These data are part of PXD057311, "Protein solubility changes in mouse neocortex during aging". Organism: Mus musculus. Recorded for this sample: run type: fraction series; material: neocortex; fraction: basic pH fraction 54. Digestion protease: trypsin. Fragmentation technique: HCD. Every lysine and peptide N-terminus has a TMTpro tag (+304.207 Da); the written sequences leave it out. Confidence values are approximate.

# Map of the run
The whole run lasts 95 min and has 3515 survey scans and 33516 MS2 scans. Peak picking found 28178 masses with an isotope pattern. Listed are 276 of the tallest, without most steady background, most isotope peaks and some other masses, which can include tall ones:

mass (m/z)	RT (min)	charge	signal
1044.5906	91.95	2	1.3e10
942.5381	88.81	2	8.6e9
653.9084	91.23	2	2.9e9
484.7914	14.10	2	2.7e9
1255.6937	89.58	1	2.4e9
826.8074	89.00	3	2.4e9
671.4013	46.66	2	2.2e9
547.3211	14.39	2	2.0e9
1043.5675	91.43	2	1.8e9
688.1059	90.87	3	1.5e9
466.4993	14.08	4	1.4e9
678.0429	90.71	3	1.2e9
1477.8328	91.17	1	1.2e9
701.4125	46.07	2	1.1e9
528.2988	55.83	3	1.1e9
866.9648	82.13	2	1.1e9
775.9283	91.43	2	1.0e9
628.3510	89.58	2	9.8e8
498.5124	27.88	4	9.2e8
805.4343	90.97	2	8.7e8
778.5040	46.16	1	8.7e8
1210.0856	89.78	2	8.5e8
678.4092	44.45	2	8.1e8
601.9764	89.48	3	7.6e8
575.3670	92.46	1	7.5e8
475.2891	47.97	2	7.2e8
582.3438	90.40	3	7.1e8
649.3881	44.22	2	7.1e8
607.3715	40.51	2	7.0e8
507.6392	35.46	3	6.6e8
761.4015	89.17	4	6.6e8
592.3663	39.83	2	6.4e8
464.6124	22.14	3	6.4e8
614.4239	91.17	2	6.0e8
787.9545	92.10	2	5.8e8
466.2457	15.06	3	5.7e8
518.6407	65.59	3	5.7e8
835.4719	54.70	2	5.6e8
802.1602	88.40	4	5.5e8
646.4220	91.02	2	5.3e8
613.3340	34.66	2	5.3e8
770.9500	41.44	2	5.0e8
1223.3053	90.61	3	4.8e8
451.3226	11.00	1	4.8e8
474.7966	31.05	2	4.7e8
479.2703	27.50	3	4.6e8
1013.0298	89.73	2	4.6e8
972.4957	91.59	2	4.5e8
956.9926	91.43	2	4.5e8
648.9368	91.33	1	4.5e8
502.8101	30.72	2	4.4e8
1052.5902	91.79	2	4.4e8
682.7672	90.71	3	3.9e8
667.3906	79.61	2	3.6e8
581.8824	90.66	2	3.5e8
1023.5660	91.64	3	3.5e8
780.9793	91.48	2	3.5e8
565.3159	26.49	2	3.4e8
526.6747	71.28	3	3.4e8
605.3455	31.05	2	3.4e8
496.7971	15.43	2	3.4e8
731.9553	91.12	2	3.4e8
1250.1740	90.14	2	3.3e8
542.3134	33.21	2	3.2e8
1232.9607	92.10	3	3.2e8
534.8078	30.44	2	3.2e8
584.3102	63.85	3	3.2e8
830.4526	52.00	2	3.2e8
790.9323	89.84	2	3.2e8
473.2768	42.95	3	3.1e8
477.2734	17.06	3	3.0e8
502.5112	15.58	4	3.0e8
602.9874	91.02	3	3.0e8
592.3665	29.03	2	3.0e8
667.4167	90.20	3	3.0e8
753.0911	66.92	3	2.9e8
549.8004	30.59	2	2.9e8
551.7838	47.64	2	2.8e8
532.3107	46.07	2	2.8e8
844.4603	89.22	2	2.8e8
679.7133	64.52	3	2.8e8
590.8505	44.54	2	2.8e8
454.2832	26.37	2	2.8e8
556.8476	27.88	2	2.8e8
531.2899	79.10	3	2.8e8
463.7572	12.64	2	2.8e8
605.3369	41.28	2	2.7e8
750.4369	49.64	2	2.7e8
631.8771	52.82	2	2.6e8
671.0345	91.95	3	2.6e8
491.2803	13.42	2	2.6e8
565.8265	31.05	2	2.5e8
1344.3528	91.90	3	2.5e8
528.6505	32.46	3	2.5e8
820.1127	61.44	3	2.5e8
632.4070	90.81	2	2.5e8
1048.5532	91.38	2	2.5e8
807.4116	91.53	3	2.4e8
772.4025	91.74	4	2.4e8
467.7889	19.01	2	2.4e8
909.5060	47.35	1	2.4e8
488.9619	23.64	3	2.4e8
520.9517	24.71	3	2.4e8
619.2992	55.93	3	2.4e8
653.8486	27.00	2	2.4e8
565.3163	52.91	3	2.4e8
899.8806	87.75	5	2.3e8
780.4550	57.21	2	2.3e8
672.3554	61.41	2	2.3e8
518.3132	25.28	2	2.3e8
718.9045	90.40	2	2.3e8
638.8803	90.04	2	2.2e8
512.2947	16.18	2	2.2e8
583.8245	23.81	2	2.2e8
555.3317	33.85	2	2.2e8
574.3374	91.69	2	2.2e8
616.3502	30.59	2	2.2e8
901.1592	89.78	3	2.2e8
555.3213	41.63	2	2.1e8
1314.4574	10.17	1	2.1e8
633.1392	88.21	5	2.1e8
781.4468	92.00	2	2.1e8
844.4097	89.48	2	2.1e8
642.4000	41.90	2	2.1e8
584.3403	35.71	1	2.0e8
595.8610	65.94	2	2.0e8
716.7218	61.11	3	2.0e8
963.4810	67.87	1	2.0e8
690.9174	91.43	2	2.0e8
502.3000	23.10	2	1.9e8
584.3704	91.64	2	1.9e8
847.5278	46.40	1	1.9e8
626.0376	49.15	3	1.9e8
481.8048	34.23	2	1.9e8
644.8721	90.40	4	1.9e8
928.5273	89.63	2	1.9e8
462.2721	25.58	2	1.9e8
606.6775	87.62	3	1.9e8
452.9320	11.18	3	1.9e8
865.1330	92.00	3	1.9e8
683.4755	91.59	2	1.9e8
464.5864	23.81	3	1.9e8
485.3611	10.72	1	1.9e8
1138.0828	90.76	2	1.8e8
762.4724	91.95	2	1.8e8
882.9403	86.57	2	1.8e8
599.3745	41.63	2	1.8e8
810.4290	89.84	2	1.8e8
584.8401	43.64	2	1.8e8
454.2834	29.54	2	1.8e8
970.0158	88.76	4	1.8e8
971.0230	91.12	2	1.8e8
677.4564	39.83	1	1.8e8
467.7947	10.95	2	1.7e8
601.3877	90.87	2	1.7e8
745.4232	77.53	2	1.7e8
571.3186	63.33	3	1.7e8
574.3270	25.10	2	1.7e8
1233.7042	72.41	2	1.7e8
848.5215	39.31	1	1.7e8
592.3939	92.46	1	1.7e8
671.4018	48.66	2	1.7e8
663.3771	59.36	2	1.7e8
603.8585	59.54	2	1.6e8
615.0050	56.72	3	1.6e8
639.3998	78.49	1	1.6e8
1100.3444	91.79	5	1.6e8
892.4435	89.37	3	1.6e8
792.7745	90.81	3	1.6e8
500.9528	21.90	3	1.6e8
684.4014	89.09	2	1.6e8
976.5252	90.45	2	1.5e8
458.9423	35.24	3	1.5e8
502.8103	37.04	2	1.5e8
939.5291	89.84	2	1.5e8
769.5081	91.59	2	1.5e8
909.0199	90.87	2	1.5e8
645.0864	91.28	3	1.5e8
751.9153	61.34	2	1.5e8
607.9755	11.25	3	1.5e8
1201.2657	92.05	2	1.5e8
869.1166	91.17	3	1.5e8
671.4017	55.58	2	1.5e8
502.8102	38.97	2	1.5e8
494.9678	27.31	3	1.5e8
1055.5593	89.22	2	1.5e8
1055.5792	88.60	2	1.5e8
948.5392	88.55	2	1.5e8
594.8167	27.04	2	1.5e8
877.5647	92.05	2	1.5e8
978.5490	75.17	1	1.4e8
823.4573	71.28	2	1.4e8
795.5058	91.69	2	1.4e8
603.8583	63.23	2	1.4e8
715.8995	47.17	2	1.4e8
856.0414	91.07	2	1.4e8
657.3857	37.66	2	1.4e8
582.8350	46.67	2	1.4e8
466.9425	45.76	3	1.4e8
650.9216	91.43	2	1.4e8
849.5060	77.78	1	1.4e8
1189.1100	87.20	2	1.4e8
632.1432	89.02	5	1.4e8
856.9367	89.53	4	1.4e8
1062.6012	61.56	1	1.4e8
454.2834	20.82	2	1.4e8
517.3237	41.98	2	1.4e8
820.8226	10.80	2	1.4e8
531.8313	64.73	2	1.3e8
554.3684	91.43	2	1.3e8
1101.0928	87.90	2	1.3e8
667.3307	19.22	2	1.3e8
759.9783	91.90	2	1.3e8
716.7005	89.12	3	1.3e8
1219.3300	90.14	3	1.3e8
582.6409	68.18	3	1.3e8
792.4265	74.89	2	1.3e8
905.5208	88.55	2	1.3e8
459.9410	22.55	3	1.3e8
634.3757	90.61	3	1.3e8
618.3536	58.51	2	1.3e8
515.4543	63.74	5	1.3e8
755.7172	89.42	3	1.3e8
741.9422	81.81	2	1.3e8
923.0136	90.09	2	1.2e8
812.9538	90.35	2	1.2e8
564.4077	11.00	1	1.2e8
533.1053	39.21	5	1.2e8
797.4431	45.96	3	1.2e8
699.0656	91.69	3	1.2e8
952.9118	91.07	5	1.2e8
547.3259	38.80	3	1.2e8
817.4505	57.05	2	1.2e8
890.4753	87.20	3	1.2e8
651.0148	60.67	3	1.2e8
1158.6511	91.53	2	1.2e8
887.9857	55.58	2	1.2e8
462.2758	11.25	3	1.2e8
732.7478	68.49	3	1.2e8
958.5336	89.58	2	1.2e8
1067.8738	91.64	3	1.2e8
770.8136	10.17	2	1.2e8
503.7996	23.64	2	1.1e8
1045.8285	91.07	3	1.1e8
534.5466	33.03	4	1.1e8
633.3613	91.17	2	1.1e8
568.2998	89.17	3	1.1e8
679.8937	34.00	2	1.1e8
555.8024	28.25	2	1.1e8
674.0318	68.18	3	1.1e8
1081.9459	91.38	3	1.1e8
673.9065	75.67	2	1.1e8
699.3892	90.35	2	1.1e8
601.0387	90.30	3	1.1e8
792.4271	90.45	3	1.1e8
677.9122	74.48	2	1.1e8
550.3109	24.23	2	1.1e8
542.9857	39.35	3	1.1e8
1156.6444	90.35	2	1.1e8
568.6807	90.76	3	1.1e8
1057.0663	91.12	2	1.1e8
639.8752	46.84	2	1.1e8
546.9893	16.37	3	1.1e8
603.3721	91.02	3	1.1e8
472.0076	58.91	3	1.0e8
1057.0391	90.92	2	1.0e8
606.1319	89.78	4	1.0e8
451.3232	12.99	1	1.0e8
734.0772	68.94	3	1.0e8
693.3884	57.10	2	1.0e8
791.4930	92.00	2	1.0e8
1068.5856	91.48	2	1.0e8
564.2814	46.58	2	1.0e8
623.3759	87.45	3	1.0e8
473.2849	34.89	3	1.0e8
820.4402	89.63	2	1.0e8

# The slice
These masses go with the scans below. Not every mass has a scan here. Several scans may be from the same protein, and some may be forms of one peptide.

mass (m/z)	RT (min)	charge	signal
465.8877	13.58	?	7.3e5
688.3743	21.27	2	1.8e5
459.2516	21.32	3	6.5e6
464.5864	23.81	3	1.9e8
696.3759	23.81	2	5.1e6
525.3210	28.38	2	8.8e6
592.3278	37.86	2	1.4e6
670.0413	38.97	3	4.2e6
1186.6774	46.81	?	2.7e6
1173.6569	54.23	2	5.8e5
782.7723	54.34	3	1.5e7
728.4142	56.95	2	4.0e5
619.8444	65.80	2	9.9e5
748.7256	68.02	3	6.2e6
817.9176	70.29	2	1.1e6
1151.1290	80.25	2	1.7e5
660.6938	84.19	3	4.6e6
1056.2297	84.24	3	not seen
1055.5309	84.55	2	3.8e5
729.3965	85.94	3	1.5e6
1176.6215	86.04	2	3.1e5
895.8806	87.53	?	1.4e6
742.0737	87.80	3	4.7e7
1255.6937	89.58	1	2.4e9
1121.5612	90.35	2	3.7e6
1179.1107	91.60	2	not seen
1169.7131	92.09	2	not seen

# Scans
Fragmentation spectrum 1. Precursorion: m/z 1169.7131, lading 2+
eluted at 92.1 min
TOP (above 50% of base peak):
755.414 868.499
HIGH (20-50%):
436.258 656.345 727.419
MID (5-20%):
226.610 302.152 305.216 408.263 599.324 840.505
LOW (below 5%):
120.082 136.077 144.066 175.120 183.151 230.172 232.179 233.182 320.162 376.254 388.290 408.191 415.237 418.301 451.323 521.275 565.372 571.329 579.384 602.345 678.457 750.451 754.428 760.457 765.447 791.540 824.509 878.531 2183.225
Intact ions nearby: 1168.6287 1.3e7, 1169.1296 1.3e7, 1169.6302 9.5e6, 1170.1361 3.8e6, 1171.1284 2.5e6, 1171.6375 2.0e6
Matched peaks: 451.323 [y1]; 579.384 [y2]; 765.447 [y4]; 878.531 [y5]; 418.301 [b1]; 565.372 [b2]; 678.457 [b3]; 791.540 [b4]; 120.082 [imm. F]; 305.216 [whole tag]
Candidates:
1. IFLLTNNNLLLADQK [90%]

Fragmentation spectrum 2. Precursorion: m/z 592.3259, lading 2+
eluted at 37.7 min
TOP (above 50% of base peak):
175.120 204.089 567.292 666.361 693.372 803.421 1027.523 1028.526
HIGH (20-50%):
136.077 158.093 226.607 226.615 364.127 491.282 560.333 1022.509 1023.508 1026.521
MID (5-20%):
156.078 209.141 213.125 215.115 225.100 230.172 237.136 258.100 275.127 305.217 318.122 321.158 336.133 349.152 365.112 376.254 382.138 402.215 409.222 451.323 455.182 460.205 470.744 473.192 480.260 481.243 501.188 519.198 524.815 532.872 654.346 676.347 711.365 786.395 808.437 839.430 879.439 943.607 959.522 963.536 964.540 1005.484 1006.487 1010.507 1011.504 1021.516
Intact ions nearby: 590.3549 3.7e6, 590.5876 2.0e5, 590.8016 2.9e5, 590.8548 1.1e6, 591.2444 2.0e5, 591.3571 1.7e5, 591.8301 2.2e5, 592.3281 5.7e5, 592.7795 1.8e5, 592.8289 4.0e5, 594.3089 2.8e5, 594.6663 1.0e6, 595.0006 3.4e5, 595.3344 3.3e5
Matched peaks: 175.120 [y1]; 693.372 [y6]; 376.254 [b1]; 491.282 [b2]; 654.346 [b3]; 711.365 [b4]; 839.430 [b5]; 158.093 [y1-NH3]; 215.115 [y2-NH3]; 676.347 [y6-NH3]; 349.152 [internal YGQ]; 136.077 [imm. Y]; 305.217 [whole tag]
Candidates:
1. ADYGQLGR [99%]

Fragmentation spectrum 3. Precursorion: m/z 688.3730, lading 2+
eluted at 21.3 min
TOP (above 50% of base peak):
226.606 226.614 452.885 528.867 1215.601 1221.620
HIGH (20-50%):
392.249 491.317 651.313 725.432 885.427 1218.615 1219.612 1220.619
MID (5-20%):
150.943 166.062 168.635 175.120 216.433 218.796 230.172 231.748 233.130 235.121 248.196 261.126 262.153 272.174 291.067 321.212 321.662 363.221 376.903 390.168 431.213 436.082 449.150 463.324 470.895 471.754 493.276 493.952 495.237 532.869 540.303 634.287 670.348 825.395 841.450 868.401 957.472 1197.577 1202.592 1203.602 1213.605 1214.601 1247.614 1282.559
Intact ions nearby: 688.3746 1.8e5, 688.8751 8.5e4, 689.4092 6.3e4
Matched peaks: 175.120 [y1]; 262.153 [y2]; 651.313 [y5]; 885.427 [y7]; 392.249 [b1]; 491.317 [b2]; 725.432 [b4]; 363.221 [b4++]; 493.276 [b6++]; 634.287 [y5-NH3]; 868.401 [y7-NH3]; 463.324 [a2]; 390.168 [internal PYE]; 495.237 [internal PHPY]
Candidates:
1. SVPHPYESR [99%]

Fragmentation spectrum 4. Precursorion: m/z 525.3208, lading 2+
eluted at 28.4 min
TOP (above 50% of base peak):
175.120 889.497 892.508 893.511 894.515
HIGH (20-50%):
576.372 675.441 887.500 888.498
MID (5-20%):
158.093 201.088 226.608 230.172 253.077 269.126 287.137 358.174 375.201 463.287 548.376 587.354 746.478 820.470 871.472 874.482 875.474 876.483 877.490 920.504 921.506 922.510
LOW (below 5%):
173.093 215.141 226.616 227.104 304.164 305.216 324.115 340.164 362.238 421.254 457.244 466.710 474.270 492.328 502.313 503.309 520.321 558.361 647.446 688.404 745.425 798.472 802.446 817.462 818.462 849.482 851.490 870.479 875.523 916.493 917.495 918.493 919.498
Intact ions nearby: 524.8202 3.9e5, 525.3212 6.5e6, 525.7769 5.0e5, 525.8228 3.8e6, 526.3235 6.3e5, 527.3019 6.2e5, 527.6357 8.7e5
Matched peaks: 175.120 [y1]; 304.164 [y2]; 375.201 [y3]; 474.270 [y4]; 587.354 [y5]; 688.404 [y6]; 362.238 [b1]; 463.287 [b2]; 576.372 [b3]; 675.441 [b4]; 746.478 [b5]; 875.523 [b6]; 158.093 [y1-NH3]; 287.137 [y2-NH3]; 358.174 [y3-NH3]; 457.244 [y4-NH3]; 558.361 [b3-H2O]; 548.376 [a3]; 647.446 [a4]; 305.216 [whole tag]
Candidates:
1. GTLVAER [99%]

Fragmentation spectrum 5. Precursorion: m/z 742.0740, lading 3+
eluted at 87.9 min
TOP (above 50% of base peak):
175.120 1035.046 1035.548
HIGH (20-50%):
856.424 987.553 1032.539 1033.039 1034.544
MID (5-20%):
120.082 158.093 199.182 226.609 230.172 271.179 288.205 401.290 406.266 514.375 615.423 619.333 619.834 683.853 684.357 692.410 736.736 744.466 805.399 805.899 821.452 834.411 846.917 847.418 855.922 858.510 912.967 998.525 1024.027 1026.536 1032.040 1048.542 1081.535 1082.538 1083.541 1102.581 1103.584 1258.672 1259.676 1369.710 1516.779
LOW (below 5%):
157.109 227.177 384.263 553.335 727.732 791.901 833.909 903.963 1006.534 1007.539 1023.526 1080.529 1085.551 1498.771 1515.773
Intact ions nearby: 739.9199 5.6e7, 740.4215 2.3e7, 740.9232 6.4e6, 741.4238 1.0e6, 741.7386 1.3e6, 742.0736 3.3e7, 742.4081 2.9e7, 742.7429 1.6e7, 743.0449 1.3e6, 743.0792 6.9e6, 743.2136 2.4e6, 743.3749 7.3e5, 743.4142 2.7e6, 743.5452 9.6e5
Matched peaks: 175.120 [y1]; 288.205 [y2]; 401.290 [y3]; 514.375 [y4]; 615.423 [y5]; 744.466 [y6]; 858.510 [y7]; 987.553 [y8]; 1102.581 [y9]; 1258.672 [y11]; 1515.773 [y13]; 406.266 [b1]; 553.335 [b2]; 619.333 [b8++]; 683.853 [b9++]; 805.399 [b11++]; 855.922 [b12++]; 157.109 [y1-H2O]; 158.093 [y1-NH3]; 271.179 [y2-NH3]; 384.263 [y3-NH3]; 1085.551 [y9-NH3]; 1369.710 [y12-NH3]; 692.410 [b3-NH3]; 821.452 [b4-NH3]; 1006.534 [b6-NH3]; 846.917 [b12-H2O++]; 120.082 [imm. F]; 619.834 [b8++ M+1]; 684.357 [b9++ M+1]; 805.899 [b11++ M+1]; 847.418 [b12-H2O++ M+1]; 1007.539 [b6-NH3 M+1]; 1103.584 [y9 M+1]; 1259.676 [y11 M+1]
Candidates:
1. TFREQGVDENETLLLR [99%]

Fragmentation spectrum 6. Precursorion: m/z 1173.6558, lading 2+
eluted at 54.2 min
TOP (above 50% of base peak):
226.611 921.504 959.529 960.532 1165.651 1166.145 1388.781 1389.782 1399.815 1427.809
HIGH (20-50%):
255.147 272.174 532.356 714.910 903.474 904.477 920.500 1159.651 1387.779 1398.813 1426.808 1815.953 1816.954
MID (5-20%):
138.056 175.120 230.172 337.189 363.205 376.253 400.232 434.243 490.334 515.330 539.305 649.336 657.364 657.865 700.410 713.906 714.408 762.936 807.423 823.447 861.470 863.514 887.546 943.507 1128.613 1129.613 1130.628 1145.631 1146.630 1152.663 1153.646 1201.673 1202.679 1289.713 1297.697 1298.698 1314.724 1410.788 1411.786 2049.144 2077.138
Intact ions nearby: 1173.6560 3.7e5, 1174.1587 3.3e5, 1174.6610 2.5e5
Matched peaks: 175.120 [y1]; 272.174 [y2]; 400.232 [y3]; 823.447 [y8]; 920.500 [y9]; 1201.673 [y12]; 1387.779 [y14]; 376.253 [b1]; 532.356 [b2]; 959.529 [b7]; 1145.631 [b9]; 657.364 [b11++]; 1426.808 [b12]; 713.906 [b12++]; 255.147 [y2-NH3]; 903.474 [y9-NH3]; 515.330 [b2-NH3]; 1128.613 [b9-NH3]; 1398.813 [a12]; 337.189 [internal PPAA]; 363.205 [internal PPPA]; 434.243 [internal PPPAA]; 960.532 [b7 M+1]; 1129.613 [b9-NH3 M+1]; 1146.630 [b9 M+1]
Candidates:
1. ARPAGSDVSPALPPPAASQPR [99%]

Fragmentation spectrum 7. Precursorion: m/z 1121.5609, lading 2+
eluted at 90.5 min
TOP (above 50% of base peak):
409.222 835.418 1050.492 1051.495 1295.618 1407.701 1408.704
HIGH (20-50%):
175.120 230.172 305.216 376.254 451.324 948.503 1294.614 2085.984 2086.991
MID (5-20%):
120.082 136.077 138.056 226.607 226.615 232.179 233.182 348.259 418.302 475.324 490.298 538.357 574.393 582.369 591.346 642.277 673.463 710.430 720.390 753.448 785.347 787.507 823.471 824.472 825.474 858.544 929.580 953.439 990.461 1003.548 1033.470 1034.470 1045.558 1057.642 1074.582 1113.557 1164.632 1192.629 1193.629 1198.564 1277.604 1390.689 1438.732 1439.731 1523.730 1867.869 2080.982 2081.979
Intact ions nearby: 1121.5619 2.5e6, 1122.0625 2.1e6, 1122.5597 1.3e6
Matched peaks: 175.120 [y1]; 409.222 [y3]; 785.347 [y7]; 953.439 [y9]; 1050.492 [y10]; 1294.614 [y12]; 1407.701 [y13]; 376.254 [b1]; 490.298 [b2]; 591.346 [b3]; 720.390 [b4]; 835.418 [b5]; 948.503 [b6]; 1045.558 [b7]; 1192.629 [b8]; 1033.470 [y10-NH3]; 348.259 [a1]; 1164.632 [a8]; 120.082 [imm. F]; 305.216 [whole tag]; 1034.470 [y10-NH3 M+1]; 1051.495 [y10 M+1]; 1193.629 [b8 M+1]
Candidates:
1. ANTEDLPFPPASSSDSFR [99%]

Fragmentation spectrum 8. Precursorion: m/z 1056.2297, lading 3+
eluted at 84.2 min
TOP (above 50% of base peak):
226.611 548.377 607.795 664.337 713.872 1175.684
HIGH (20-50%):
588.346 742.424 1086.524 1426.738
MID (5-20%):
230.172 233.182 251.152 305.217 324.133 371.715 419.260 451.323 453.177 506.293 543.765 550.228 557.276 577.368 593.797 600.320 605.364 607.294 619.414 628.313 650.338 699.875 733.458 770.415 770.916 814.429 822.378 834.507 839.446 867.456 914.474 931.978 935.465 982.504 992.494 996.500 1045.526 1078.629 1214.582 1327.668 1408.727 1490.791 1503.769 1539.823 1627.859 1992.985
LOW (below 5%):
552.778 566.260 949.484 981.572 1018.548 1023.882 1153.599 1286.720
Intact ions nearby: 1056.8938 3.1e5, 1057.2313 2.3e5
Matched peaks: 451.323 [y1]; 548.377 [y2]; 619.414 [y3]; 733.458 [y4]; 834.507 [y5]; 981.572 [y6]; 1078.629 [y7]; 1175.684 [y8]; 588.346 [y8++]; 1490.791 [y11]; 1627.859 [y12]; 814.429 [y12++]; 419.260 [b1]; 506.293 [b2]; 605.364 [b3]; 742.424 [b4]; 371.715 [b4++]; 914.474 [b6]; 1086.524 [b8]; 543.765 [b8++]; 1214.582 [b9]; 607.795 [b9++]; 1327.668 [b10]; 664.337 [b10++]; 1426.738 [b11]; 713.872 [b11++]; 1539.823 [b12]; 770.415 [b12++]; 867.456 [b14++]; 931.978 [b15++]; 996.500 [b16++]; 1286.720 [y9-H2O]; 1408.727 [b11-H2O]; 577.368 [a3]; 251.152 [internal IH]; 324.133 [internal HGE]; 453.177 [internal HGEE]; 557.276 [internal PPFTN]; 628.313 [internal PPFTNA]; 305.217 [whole tag]; 770.916 [b12++ M+1]
Candidates:
1. NSVHGDGDQLVIHGEEPPFTNAPK [99%]

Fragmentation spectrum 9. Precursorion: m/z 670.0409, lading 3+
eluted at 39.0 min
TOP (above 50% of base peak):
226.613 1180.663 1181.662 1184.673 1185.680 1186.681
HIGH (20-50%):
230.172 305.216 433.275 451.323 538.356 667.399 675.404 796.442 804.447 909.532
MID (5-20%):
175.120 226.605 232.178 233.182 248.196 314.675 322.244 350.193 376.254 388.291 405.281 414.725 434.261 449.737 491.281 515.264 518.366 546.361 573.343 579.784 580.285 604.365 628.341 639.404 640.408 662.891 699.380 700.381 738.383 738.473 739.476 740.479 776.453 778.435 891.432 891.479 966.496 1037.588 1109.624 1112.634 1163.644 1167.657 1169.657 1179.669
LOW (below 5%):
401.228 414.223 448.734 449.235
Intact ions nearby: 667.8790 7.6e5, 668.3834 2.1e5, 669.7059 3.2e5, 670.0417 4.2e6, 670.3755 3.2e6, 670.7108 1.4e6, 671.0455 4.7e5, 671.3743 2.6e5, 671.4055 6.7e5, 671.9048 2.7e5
Matched peaks: 451.323 [y1]; 538.356 [y2]; 639.404 [y3]; 738.473 [y4]; 376.254 [b1]; 491.281 [b2]; 628.341 [b3]; 314.675 [b3++]; 699.380 [b4]; 350.193 [b4++]; 414.223 [b5++]; 448.734 [b6-H2O++]; 305.216 [whole tag]; 449.235 [b6-H2O++ M+1]
Candidates:
1. ADHAQSNEIVTSK [99%]

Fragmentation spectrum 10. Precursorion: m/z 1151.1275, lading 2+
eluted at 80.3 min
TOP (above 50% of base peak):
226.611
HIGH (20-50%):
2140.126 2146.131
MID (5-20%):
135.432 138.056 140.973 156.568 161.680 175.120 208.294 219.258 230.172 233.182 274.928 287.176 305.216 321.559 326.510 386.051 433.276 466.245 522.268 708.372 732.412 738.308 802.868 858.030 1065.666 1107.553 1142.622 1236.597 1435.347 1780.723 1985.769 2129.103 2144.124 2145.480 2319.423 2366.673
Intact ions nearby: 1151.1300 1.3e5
Matched peaks: 175.120 [y1]; 466.245 [y3]; 708.372 [y5]; 1107.553 [y9]; 1236.597 [y10]; 433.276 [b1]; 1065.666 [b4]; 1142.622 [parent-NH3++]; 305.216 [whole tag]
Candidates:
1. QAKEEAQAEIEQYR [90%]

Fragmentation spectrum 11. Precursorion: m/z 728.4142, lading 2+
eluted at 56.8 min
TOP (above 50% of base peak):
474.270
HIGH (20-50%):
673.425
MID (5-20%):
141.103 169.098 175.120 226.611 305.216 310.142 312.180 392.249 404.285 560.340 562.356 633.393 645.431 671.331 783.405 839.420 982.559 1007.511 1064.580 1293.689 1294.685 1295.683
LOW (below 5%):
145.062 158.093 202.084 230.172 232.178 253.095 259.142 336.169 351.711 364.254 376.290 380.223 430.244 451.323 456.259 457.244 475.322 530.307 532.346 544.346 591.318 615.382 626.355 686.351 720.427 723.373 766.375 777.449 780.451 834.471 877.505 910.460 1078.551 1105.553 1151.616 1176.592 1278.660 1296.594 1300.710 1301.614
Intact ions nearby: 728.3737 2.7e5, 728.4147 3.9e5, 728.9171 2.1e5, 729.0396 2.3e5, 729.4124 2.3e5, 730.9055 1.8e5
Matched peaks: 175.120 [y1]; 474.270 [y4]; 686.351 [y6]; 783.405 [y7]; 1064.580 [y10]; 392.249 [b1]; 560.340 [b3]; 673.425 [b4]; 982.559 [b7]; 158.093 [y1-NH3]; 259.142 [y2-NH3]; 456.259 [y4-H2O]; 457.244 [y4-NH3]; 766.375 [y7-NH3]; 364.254 [a1]; 532.346 [a3]; 645.431 [a4]; 141.103 [internal PA-CO]; 169.098 [internal PA]; 310.142 [internal PPD]; 591.318 [internal PALPPD]; 305.216 [whole tag]
Candidates:
1. SPALPPDPTTR [99%]

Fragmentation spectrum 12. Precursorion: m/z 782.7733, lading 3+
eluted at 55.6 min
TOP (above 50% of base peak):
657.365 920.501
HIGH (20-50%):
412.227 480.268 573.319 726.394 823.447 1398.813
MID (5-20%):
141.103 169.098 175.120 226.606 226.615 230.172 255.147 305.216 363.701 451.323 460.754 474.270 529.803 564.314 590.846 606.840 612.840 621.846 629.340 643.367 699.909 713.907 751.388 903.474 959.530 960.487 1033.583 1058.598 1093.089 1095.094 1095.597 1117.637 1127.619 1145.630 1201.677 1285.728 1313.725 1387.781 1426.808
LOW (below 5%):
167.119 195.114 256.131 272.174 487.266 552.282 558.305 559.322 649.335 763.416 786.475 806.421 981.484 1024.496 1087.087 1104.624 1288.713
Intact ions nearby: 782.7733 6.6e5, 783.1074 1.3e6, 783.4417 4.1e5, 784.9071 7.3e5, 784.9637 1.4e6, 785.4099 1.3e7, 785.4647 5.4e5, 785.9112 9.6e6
The same neutral mass as scan 6, in a different charge state. Recurring here: that scan's b12, b12++, y1, y2, y8, y9, y12 and y14.
Matched peaks: 175.120 [y1]; 272.174 [y2]; 487.266 [y4]; 558.305 [y5]; 629.340 [y6]; 726.394 [y7]; 363.701 [y7++]; 823.447 [y8]; 412.227 [y8++]; 920.501 [y9]; 460.754 [y9++]; 1033.583 [y10]; 1104.624 [y11]; 1201.677 [y12]; 1288.713 [y13]; 1387.781 [y14]; 959.530 [b7]; 480.268 [b7++]; 1058.598 [b8]; 529.803 [b8++]; 1145.630 [b9]; 573.319 [b9++]; 621.846 [b10++]; 1313.725 [b11]; 657.365 [b11++]; 1426.808 [b12]; 713.907 [b12++]; 255.147 [y2-NH3]; 806.421 [y8-NH3]; 903.474 [y9-NH3]; 1127.619 [b9-H2O]; 564.314 [b9-H2O++]; 612.840 [b10-H2O++]; 1117.637 [a9]; 1285.728 [a11]; 1398.813 [a12]; 141.103 [internal PA-CO]; 167.119 [internal PP-CO]; 169.098 [internal PA]; 195.114 [internal PP]; 256.131 [internal SPA]; 552.282 [internal PPAASQ]; 305.216 [whole tag]
Candidates:
1. ARPAGSDVSPALPPPAASQPR [99%]

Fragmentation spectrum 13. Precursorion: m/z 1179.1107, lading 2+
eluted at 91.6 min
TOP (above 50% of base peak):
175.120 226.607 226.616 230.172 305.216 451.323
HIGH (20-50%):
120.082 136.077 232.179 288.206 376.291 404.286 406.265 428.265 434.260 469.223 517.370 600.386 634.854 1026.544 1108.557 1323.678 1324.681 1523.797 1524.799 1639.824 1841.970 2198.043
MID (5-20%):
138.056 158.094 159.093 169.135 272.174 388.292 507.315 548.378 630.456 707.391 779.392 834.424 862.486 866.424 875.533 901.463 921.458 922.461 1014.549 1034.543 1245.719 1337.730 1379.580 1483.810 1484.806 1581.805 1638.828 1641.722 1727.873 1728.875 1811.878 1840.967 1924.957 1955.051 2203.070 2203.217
Matched peaks: 175.120 [y1]; 707.391 [y7]; 1026.544 [y10]; 1323.678 [y13]; 1523.797 [y15]; 1638.828 [y16]; 434.260 [b1]; 834.424 [b5]; 921.458 [b6]; 1034.543 [b7]; 158.094 [y1-NH3]; 406.265 [a1]; 120.082 [imm. F]; 136.077 [imm. Y]; 305.216 [whole tag]; 922.461 [b6 M+1]; 1324.681 [y13 M+1]; 1524.799 [y15 M+1]
Candidates:
1. ELGDDSLPAEGYVGFSLGAR [90%]

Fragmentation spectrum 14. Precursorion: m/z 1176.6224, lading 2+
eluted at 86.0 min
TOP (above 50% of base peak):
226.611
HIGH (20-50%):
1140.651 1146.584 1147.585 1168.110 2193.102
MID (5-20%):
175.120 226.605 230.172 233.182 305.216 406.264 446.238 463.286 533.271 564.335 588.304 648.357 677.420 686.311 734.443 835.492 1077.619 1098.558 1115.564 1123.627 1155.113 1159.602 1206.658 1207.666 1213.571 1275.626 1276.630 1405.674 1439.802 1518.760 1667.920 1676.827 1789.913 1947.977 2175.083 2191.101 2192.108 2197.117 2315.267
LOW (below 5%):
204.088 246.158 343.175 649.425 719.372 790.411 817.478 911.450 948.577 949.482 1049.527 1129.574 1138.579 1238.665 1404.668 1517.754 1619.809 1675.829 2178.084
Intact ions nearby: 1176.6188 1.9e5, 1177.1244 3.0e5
Matched peaks: 175.120 [y1]; 446.238 [y4]; 533.271 [y5]; 719.372 [y7]; 790.411 [y8]; 1049.527 [y11]; 1146.584 [y12]; 1275.626 [y13]; 1404.668 [y14]; 1517.754 [y15]; 1675.829 [y17]; 406.264 [b1]; 463.286 [b2]; 564.335 [b3]; 677.420 [b4]; 734.443 [b5]; 835.492 [b6]; 948.577 [b7]; 1077.619 [b8]; 1206.658 [b9]; 817.478 [b6-H2O]; 649.425 [a4]; 1168.110 [parent-NH3++]; 305.216 [whole tag]; 1207.666 [b9 M+1]; 1276.630 [y13 M+1]; 1405.674 [y14 M+1]
Candidates:
1. TGTLGTLEEPTGTASVSPSSR [99%]

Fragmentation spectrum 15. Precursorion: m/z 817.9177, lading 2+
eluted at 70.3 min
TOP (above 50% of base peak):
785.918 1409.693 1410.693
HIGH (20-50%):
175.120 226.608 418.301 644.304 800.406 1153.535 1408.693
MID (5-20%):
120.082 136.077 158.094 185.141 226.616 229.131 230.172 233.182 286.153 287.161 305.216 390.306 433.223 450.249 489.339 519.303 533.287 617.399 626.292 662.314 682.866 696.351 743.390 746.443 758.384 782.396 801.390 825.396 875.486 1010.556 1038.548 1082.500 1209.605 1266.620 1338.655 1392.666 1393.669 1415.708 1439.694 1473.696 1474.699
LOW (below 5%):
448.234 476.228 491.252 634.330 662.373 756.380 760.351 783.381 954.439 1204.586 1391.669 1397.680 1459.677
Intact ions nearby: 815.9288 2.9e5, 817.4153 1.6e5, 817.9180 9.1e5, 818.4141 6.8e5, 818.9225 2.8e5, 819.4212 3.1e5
Matched peaks: 175.120 [y1]; 450.249 [y3]; 760.351 [y5]; 418.301 [b1]; 489.339 [b2]; 617.399 [b3]; 746.443 [b4]; 875.486 [b5]; 1038.548 [b6]; 158.094 [y1-NH3]; 286.153 [y2-NH3]; 433.223 [y3-NH3]; 533.287 [y4-CH4SO]; 696.351 [y5-CH4SO]; 825.396 [y6-CH4SO]; 954.439 [y7-CH4SO]; 1082.500 [y8-CH4SO]; 1153.535 [y9-CH4SO]; 390.306 [a1]; 1010.556 [a6]; 785.918 [parent-CH4SO++]; 120.082 [imm. F]; 136.077 [imm. Y]; 305.216 [whole tag]
Candidates:
1. IAQEEYM[+15.9949]FQR [99%]

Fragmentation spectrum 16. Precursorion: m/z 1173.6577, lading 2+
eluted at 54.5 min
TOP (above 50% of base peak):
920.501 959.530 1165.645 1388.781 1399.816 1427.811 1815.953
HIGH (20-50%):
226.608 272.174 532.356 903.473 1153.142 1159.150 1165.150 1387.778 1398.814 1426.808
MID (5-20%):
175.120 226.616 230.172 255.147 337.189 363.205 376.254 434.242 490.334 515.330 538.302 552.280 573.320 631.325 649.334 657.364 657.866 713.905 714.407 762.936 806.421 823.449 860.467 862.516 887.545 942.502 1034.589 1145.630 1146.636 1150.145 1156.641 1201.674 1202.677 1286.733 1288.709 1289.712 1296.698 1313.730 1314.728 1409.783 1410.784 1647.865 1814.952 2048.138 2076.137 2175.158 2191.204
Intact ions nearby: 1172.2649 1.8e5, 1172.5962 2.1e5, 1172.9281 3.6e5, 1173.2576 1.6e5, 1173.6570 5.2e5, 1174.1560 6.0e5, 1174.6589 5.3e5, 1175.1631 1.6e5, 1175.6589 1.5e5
Same neutral mass as scan 12, in a different charge state. Shared peaks include that scan's b12++, y1, y2, y8, y9, y12, y13 and y14.
Matched peaks: 175.120 [y1]; 272.174 [y2]; 823.449 [y8]; 920.501 [y9]; 1201.674 [y12]; 1288.709 [y13]; 1387.778 [y14]; 1814.952 [y19]; 376.254 [b1]; 532.356 [b2]; 959.530 [b7]; 1145.630 [b9]; 1313.730 [b11]; 657.364 [b11++]; 1426.808 [b12]; 713.905 [b12++]; 255.147 [y2-NH3]; 806.421 [y8-NH3]; 903.473 [y9-NH3]; 515.330 [b2-NH3]; 942.502 [b7-NH3]; 1296.698 [b11-NH3]; 1409.783 [b12-NH3]; 1398.814 [a12]; 1165.150 [parent-NH3++]; 337.189 [internal PPAA]; 363.205 [internal PPPA]; 434.242 [internal PPPAA]; 552.280 [internal PPAASQ]; 657.866 [b11++ M+1]; 714.407 [b12++ M+1]; 1146.636 [b9 M+1]; 1165.645 [parent-NH3++ M+1]; 1202.677 [y12 M+1]; 1289.712 [y13 M+1]; 1314.728 [b11 M+1]; 1410.784 [b12-NH3 M+1]; 1427.811 [b12 M+1]
Candidates:
1. ARPAGSDVSPALPPPAASQPR [99%]

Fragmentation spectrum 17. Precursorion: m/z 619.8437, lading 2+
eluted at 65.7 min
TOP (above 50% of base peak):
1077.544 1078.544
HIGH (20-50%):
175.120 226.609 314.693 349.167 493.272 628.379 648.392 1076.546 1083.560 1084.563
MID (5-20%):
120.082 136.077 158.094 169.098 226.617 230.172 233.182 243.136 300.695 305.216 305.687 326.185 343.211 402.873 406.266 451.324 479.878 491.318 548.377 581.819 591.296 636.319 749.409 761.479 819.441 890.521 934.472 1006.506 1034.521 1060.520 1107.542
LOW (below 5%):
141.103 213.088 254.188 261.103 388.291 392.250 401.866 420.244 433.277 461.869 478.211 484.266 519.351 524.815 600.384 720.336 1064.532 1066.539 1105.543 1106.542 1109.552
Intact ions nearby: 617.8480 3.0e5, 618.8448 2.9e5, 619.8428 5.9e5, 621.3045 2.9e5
Matched peaks: 175.120 [y1]; 343.211 [y3]; 819.441 [y7]; 420.244 [b1]; 636.319 [b3]; 749.409 [b4]; 158.094 [y1-NH3]; 326.185 [y3-NH3]; 392.250 [a1]; 120.082 [imm. F]; 305.216 [whole tag]
Candidates:
1. DESLFPAR [90%]

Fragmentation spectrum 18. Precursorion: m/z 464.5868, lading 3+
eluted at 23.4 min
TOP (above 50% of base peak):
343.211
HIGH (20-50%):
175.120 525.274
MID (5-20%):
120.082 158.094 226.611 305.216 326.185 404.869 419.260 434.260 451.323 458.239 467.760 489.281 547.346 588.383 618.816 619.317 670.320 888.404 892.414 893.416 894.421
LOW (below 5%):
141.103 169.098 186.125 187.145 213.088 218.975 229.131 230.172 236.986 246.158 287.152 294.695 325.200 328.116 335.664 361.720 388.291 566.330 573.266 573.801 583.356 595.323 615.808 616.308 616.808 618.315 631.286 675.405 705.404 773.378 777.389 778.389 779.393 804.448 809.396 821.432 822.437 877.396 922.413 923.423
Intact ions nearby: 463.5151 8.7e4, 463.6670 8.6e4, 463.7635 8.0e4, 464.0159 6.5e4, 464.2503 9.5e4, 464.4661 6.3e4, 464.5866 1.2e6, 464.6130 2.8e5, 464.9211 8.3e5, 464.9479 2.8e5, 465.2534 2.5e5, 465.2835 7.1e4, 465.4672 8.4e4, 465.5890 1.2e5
Matched peaks: 175.120 [y1]; 246.158 [y2]; 343.211 [y3]; 458.239 [y4]; 573.266 [y5]; 670.320 [y6]; 335.664 [y6++]; 419.260 [b1]; 566.330 [b2]; 361.720 [b3++]; 467.760 [b5++]; 525.274 [b6++]; 573.801 [b7++]; 158.094 [y1-NH3]; 229.131 [y2-NH3]; 325.200 [y3-H2O]; 326.185 [y3-NH3]; 809.396 [y7-NH3]; 705.404 [b3-NH3]; 141.103 [internal PA-CO]; 169.098 [internal PA]; 213.088 [internal PD]; 328.116 [internal PDD]; 120.082 [imm. F]; 305.216 [whole tag]
Candidates:
1. NFRPDDPAR [99%]

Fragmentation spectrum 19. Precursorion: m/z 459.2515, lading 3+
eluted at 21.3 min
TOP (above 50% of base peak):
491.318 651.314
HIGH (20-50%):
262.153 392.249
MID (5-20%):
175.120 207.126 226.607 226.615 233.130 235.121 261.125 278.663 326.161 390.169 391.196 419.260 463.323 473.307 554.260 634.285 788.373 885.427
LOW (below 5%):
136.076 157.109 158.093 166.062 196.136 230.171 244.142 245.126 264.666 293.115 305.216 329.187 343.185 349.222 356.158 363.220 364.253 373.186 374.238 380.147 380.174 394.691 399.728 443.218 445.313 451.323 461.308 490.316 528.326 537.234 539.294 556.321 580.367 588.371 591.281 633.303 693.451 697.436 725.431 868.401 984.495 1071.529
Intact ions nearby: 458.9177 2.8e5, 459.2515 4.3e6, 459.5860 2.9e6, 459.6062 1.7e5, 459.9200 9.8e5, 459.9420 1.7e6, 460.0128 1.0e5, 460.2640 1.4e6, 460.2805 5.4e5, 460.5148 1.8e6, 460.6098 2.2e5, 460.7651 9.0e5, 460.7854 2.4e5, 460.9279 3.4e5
Same neutral mass as scan 3, in a different charge state and at about the same time. The peaks in common include that scan's b1, b2, b4, b4++, y1, y2, y5 and y7.
Matched peaks: 175.120 [y1]; 262.153 [y2]; 391.196 [y3]; 554.260 [y4]; 651.314 [y5]; 326.161 [y5++]; 788.373 [y6]; 394.691 [y6++]; 885.427 [y7]; 443.218 [y7++]; 984.495 [y8]; 392.249 [b1]; 491.318 [b2]; 588.371 [b3]; 725.431 [b4]; 363.220 [b4++]; 157.109 [y1-H2O]; 158.093 [y1-NH3]; 244.142 [y2-H2O]; 245.126 [y2-NH3]; 373.186 [y3-H2O]; 537.234 [y4-NH3]; 633.303 [y5-H2O]; 634.285 [y5-NH3]; 868.401 [y7-NH3]; 473.307 [b2-H2O]; 364.253 [a1]; 463.323 [a2]; 697.436 [a4]; 207.126 [internal PH-CO]; 233.130 [internal PY-CO]; 235.121 [internal PH]; 261.125 [internal PY]; 293.115 [internal YE]; 380.147 [internal YES]; 390.169 [internal PYE]; 136.076 [imm. Y]; 305.216 [whole tag]
Candidates:
1. SVPHPYESR [99%]

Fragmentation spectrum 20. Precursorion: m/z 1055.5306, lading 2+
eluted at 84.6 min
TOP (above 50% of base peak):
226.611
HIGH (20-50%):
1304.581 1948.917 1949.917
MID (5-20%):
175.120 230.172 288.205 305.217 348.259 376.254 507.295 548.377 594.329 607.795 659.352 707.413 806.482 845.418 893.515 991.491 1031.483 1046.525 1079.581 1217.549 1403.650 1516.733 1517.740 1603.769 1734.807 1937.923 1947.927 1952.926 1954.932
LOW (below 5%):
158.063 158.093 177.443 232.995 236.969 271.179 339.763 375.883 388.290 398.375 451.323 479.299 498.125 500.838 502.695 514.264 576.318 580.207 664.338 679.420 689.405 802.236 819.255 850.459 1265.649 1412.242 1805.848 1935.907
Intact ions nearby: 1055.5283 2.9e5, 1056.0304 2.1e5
Matched peaks: 175.120 [y1]; 288.205 [y2]; 659.352 [y5]; 845.418 [y7]; 1031.483 [y9]; 1217.549 [y11]; 1304.581 [y12]; 1403.650 [y13]; 1516.733 [y14]; 1603.769 [y15]; 1734.807 [y16]; 376.254 [b1]; 507.295 [b2]; 594.329 [b3]; 707.413 [b4]; 806.482 [b5]; 893.515 [b6]; 1079.581 [b8]; 1265.649 [b10]; 158.093 [y1-NH3]; 271.179 [y2-NH3]; 514.264 [y4-NH3]; 576.318 [b3-H2O]; 689.405 [b4-H2O]; 348.259 [a1]; 479.299 [a2]; 679.420 [a4]; 1046.525 [parent-H2O++]; 305.217 [whole tag]; 1517.740 [y14 M+1]
Candidates:
1. AMSLVSGEGEGEQNEIR [99%]

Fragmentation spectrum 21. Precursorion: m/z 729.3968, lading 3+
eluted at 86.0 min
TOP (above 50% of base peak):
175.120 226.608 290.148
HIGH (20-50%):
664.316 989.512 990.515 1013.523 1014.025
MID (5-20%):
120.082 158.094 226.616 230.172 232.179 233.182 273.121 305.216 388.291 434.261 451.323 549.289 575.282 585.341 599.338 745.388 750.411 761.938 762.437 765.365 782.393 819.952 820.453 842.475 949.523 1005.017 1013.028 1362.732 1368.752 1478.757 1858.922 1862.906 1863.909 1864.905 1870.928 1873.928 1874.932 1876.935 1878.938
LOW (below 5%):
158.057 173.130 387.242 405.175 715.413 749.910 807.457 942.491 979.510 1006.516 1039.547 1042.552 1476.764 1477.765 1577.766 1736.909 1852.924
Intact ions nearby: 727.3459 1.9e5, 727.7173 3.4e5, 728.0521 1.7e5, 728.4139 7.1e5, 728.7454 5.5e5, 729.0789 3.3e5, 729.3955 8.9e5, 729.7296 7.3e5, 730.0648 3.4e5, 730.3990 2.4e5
Matched peaks: 175.120 [y1]; 290.148 [y2]; 405.175 [y3]; 575.282 [y5]; 745.388 [y7]; 989.512 [y9]; 761.938 [y11++]; 434.261 [b1]; 549.289 [b2]; 664.316 [b3]; 765.365 [b4]; 599.338 [b5++]; 749.910 [b8++]; 158.094 [y1-NH3]; 273.121 [y2-NH3]; 585.341 [internal PFGLAV]; 120.082 [imm. F]; 305.216 [whole tag]; 750.411 [b8++ M+1]; 990.515 [y9 M+1]
Candidates:
1. EDDTKPFGLAVDDR [99%]

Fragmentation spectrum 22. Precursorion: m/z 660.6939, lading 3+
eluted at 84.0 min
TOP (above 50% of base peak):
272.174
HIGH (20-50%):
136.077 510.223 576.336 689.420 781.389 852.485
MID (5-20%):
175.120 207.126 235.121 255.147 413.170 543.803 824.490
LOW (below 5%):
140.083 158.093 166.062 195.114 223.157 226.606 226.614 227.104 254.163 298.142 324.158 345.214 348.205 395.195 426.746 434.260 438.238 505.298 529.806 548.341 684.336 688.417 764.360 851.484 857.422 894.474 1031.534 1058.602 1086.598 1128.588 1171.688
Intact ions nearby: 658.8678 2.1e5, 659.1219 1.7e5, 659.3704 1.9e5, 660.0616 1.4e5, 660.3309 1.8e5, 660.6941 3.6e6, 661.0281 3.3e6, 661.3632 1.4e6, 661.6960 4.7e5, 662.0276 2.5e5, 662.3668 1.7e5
Matched peaks: 175.120 [y1]; 272.174 [y2]; 684.336 [y6]; 781.389 [y7]; 894.474 [y8]; 1031.534 [y9]; 1128.588 [y10]; 434.260 [b1]; 505.298 [b2]; 576.336 [b3]; 689.420 [b4]; 852.485 [b5]; 1086.598 [b7]; 543.803 [b7++]; 158.093 [y1-NH3]; 254.163 [y2-H2O]; 255.147 [y2-NH3]; 764.360 [y7-NH3]; 548.341 [a3]; 824.490 [a5]; 1058.602 [a7]; 195.114 [internal PP]; 207.126 [internal PH-CO]; 227.104 [internal PE]; 235.121 [internal PH]; 298.142 [internal PEA]; 324.158 [internal PPE]; 348.205 [internal PHL]; 395.195 [internal PPEA]; 413.170 [internal PEAD]; 510.223 [internal PPEAD]; 136.077 [imm. Y]
Candidates:
1. EAALYPHLPPEADPR [99%]

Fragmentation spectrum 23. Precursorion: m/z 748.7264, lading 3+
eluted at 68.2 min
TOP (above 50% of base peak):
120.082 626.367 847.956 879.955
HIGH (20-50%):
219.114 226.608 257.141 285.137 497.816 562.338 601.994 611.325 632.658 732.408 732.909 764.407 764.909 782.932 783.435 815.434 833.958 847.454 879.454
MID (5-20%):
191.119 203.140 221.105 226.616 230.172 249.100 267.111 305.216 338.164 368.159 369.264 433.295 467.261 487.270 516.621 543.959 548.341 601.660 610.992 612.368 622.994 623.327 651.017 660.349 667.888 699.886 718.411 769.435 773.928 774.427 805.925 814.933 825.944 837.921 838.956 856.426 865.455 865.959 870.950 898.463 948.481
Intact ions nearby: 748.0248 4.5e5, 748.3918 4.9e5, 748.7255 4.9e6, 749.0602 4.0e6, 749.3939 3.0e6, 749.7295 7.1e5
Matched peaks: 203.140 [y2]; 487.270 [y4]; 369.264 [b1++]; 433.295 [b2++]; 497.816 [b3++]; 562.338 [b4++]; 626.367 [b5++]; 699.886 [b6++]; 764.407 [b7++]; 814.933 [b8++]; 879.454 [b9++]; 805.925 [b8-H2O++]; 368.159 [internal TEH]; 120.082 [imm. F]; 305.216 [whole tag]; 764.909 [b7++ M+1]; 815.434 [b8++ M+1]; 879.955 [b9++ M+1]
Candidates:
1. KQEEQM[+15.9949]ETEHFAL [99%]

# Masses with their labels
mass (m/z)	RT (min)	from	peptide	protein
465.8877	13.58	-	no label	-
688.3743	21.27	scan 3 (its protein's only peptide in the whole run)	SVPHPYESR	Atxn1 (rests on one peptide)
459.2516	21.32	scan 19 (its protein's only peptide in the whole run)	SVPHPYESR	Atxn1 (rests on one peptide)
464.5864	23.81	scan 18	NFRPDDPAR	Dnm1
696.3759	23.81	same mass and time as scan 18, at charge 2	NFRPDDPAR	Dnm1
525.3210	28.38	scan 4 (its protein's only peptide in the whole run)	GTLVAER	Coro1b (rests on one peptide)
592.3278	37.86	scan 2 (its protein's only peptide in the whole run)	ADYGQLGR	Sergef (rests on one peptide)
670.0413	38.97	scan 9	ADHAQSNEIVTSK	Ank3
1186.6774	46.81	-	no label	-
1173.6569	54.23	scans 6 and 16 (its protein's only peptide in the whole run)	ARPAGSDVSPALPPPAASQPR	Stk32c (rests on one peptide)
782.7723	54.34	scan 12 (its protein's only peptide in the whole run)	ARPAGSDVSPALPPPAASQPR	Stk32c (rests on one peptide)
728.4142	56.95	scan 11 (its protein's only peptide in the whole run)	SPALPPDPTTR	Shisa7 (rests on one peptide)
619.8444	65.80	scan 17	DESLFPAR	Itpr3
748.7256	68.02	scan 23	KQEEQM[+15.9949]ETEHFAL	a variant or close relative of Psip1
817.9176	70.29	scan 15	IAQEEYM[+15.9949]FQR	Cnksr2
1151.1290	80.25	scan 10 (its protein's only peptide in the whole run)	QAKEEAQAEIEQYR	Atp6v1g1 (rests on one peptide)
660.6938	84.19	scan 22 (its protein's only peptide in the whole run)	EAALYPHLPPEADPR	Sqstm1 (rests on one peptide)
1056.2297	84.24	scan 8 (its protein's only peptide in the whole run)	NSVHGDGDQLVIHGEEPPFTNAPK	F3 (rests on one peptide)
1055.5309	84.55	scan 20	AMSLVSGEGEGEQNEIR	Itpr3
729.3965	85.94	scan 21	EDDTKPFGLAVDDR	Ank3
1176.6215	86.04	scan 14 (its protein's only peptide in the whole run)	TGTLGTLEEPTGTASVSPSSR	Dennd2b (rests on one peptide)
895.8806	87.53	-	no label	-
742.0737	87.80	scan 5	TFREQGVDENETLLLR	Tln2
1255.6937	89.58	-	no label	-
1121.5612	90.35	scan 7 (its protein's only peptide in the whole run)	ANTEDLPFPPASSSDSFR	Pisd (rests on one peptide)
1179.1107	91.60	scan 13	ELGDDSLPAEGYVGFSLGAR	Ank3
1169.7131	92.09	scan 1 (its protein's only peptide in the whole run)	IFLLTNNNLLLADQK	Myo1b (rests on one peptide)

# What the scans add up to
- Scans 9, 13 and 21: 3 peptides of 480-kDa ankyrinG (Ank3, W6PPR4). These scans cover residues 891-910, 2780-2792 and 3534-3547 of its 4332 residues.
- Scans 17 and 20: 2 peptides of Inositol 1,4,5-trisphosphate-gated calcium channel ITPR3 (Itpr3, P70227). These scans cover residues 2485-2492 and 2606-2622 of its 2670 residues.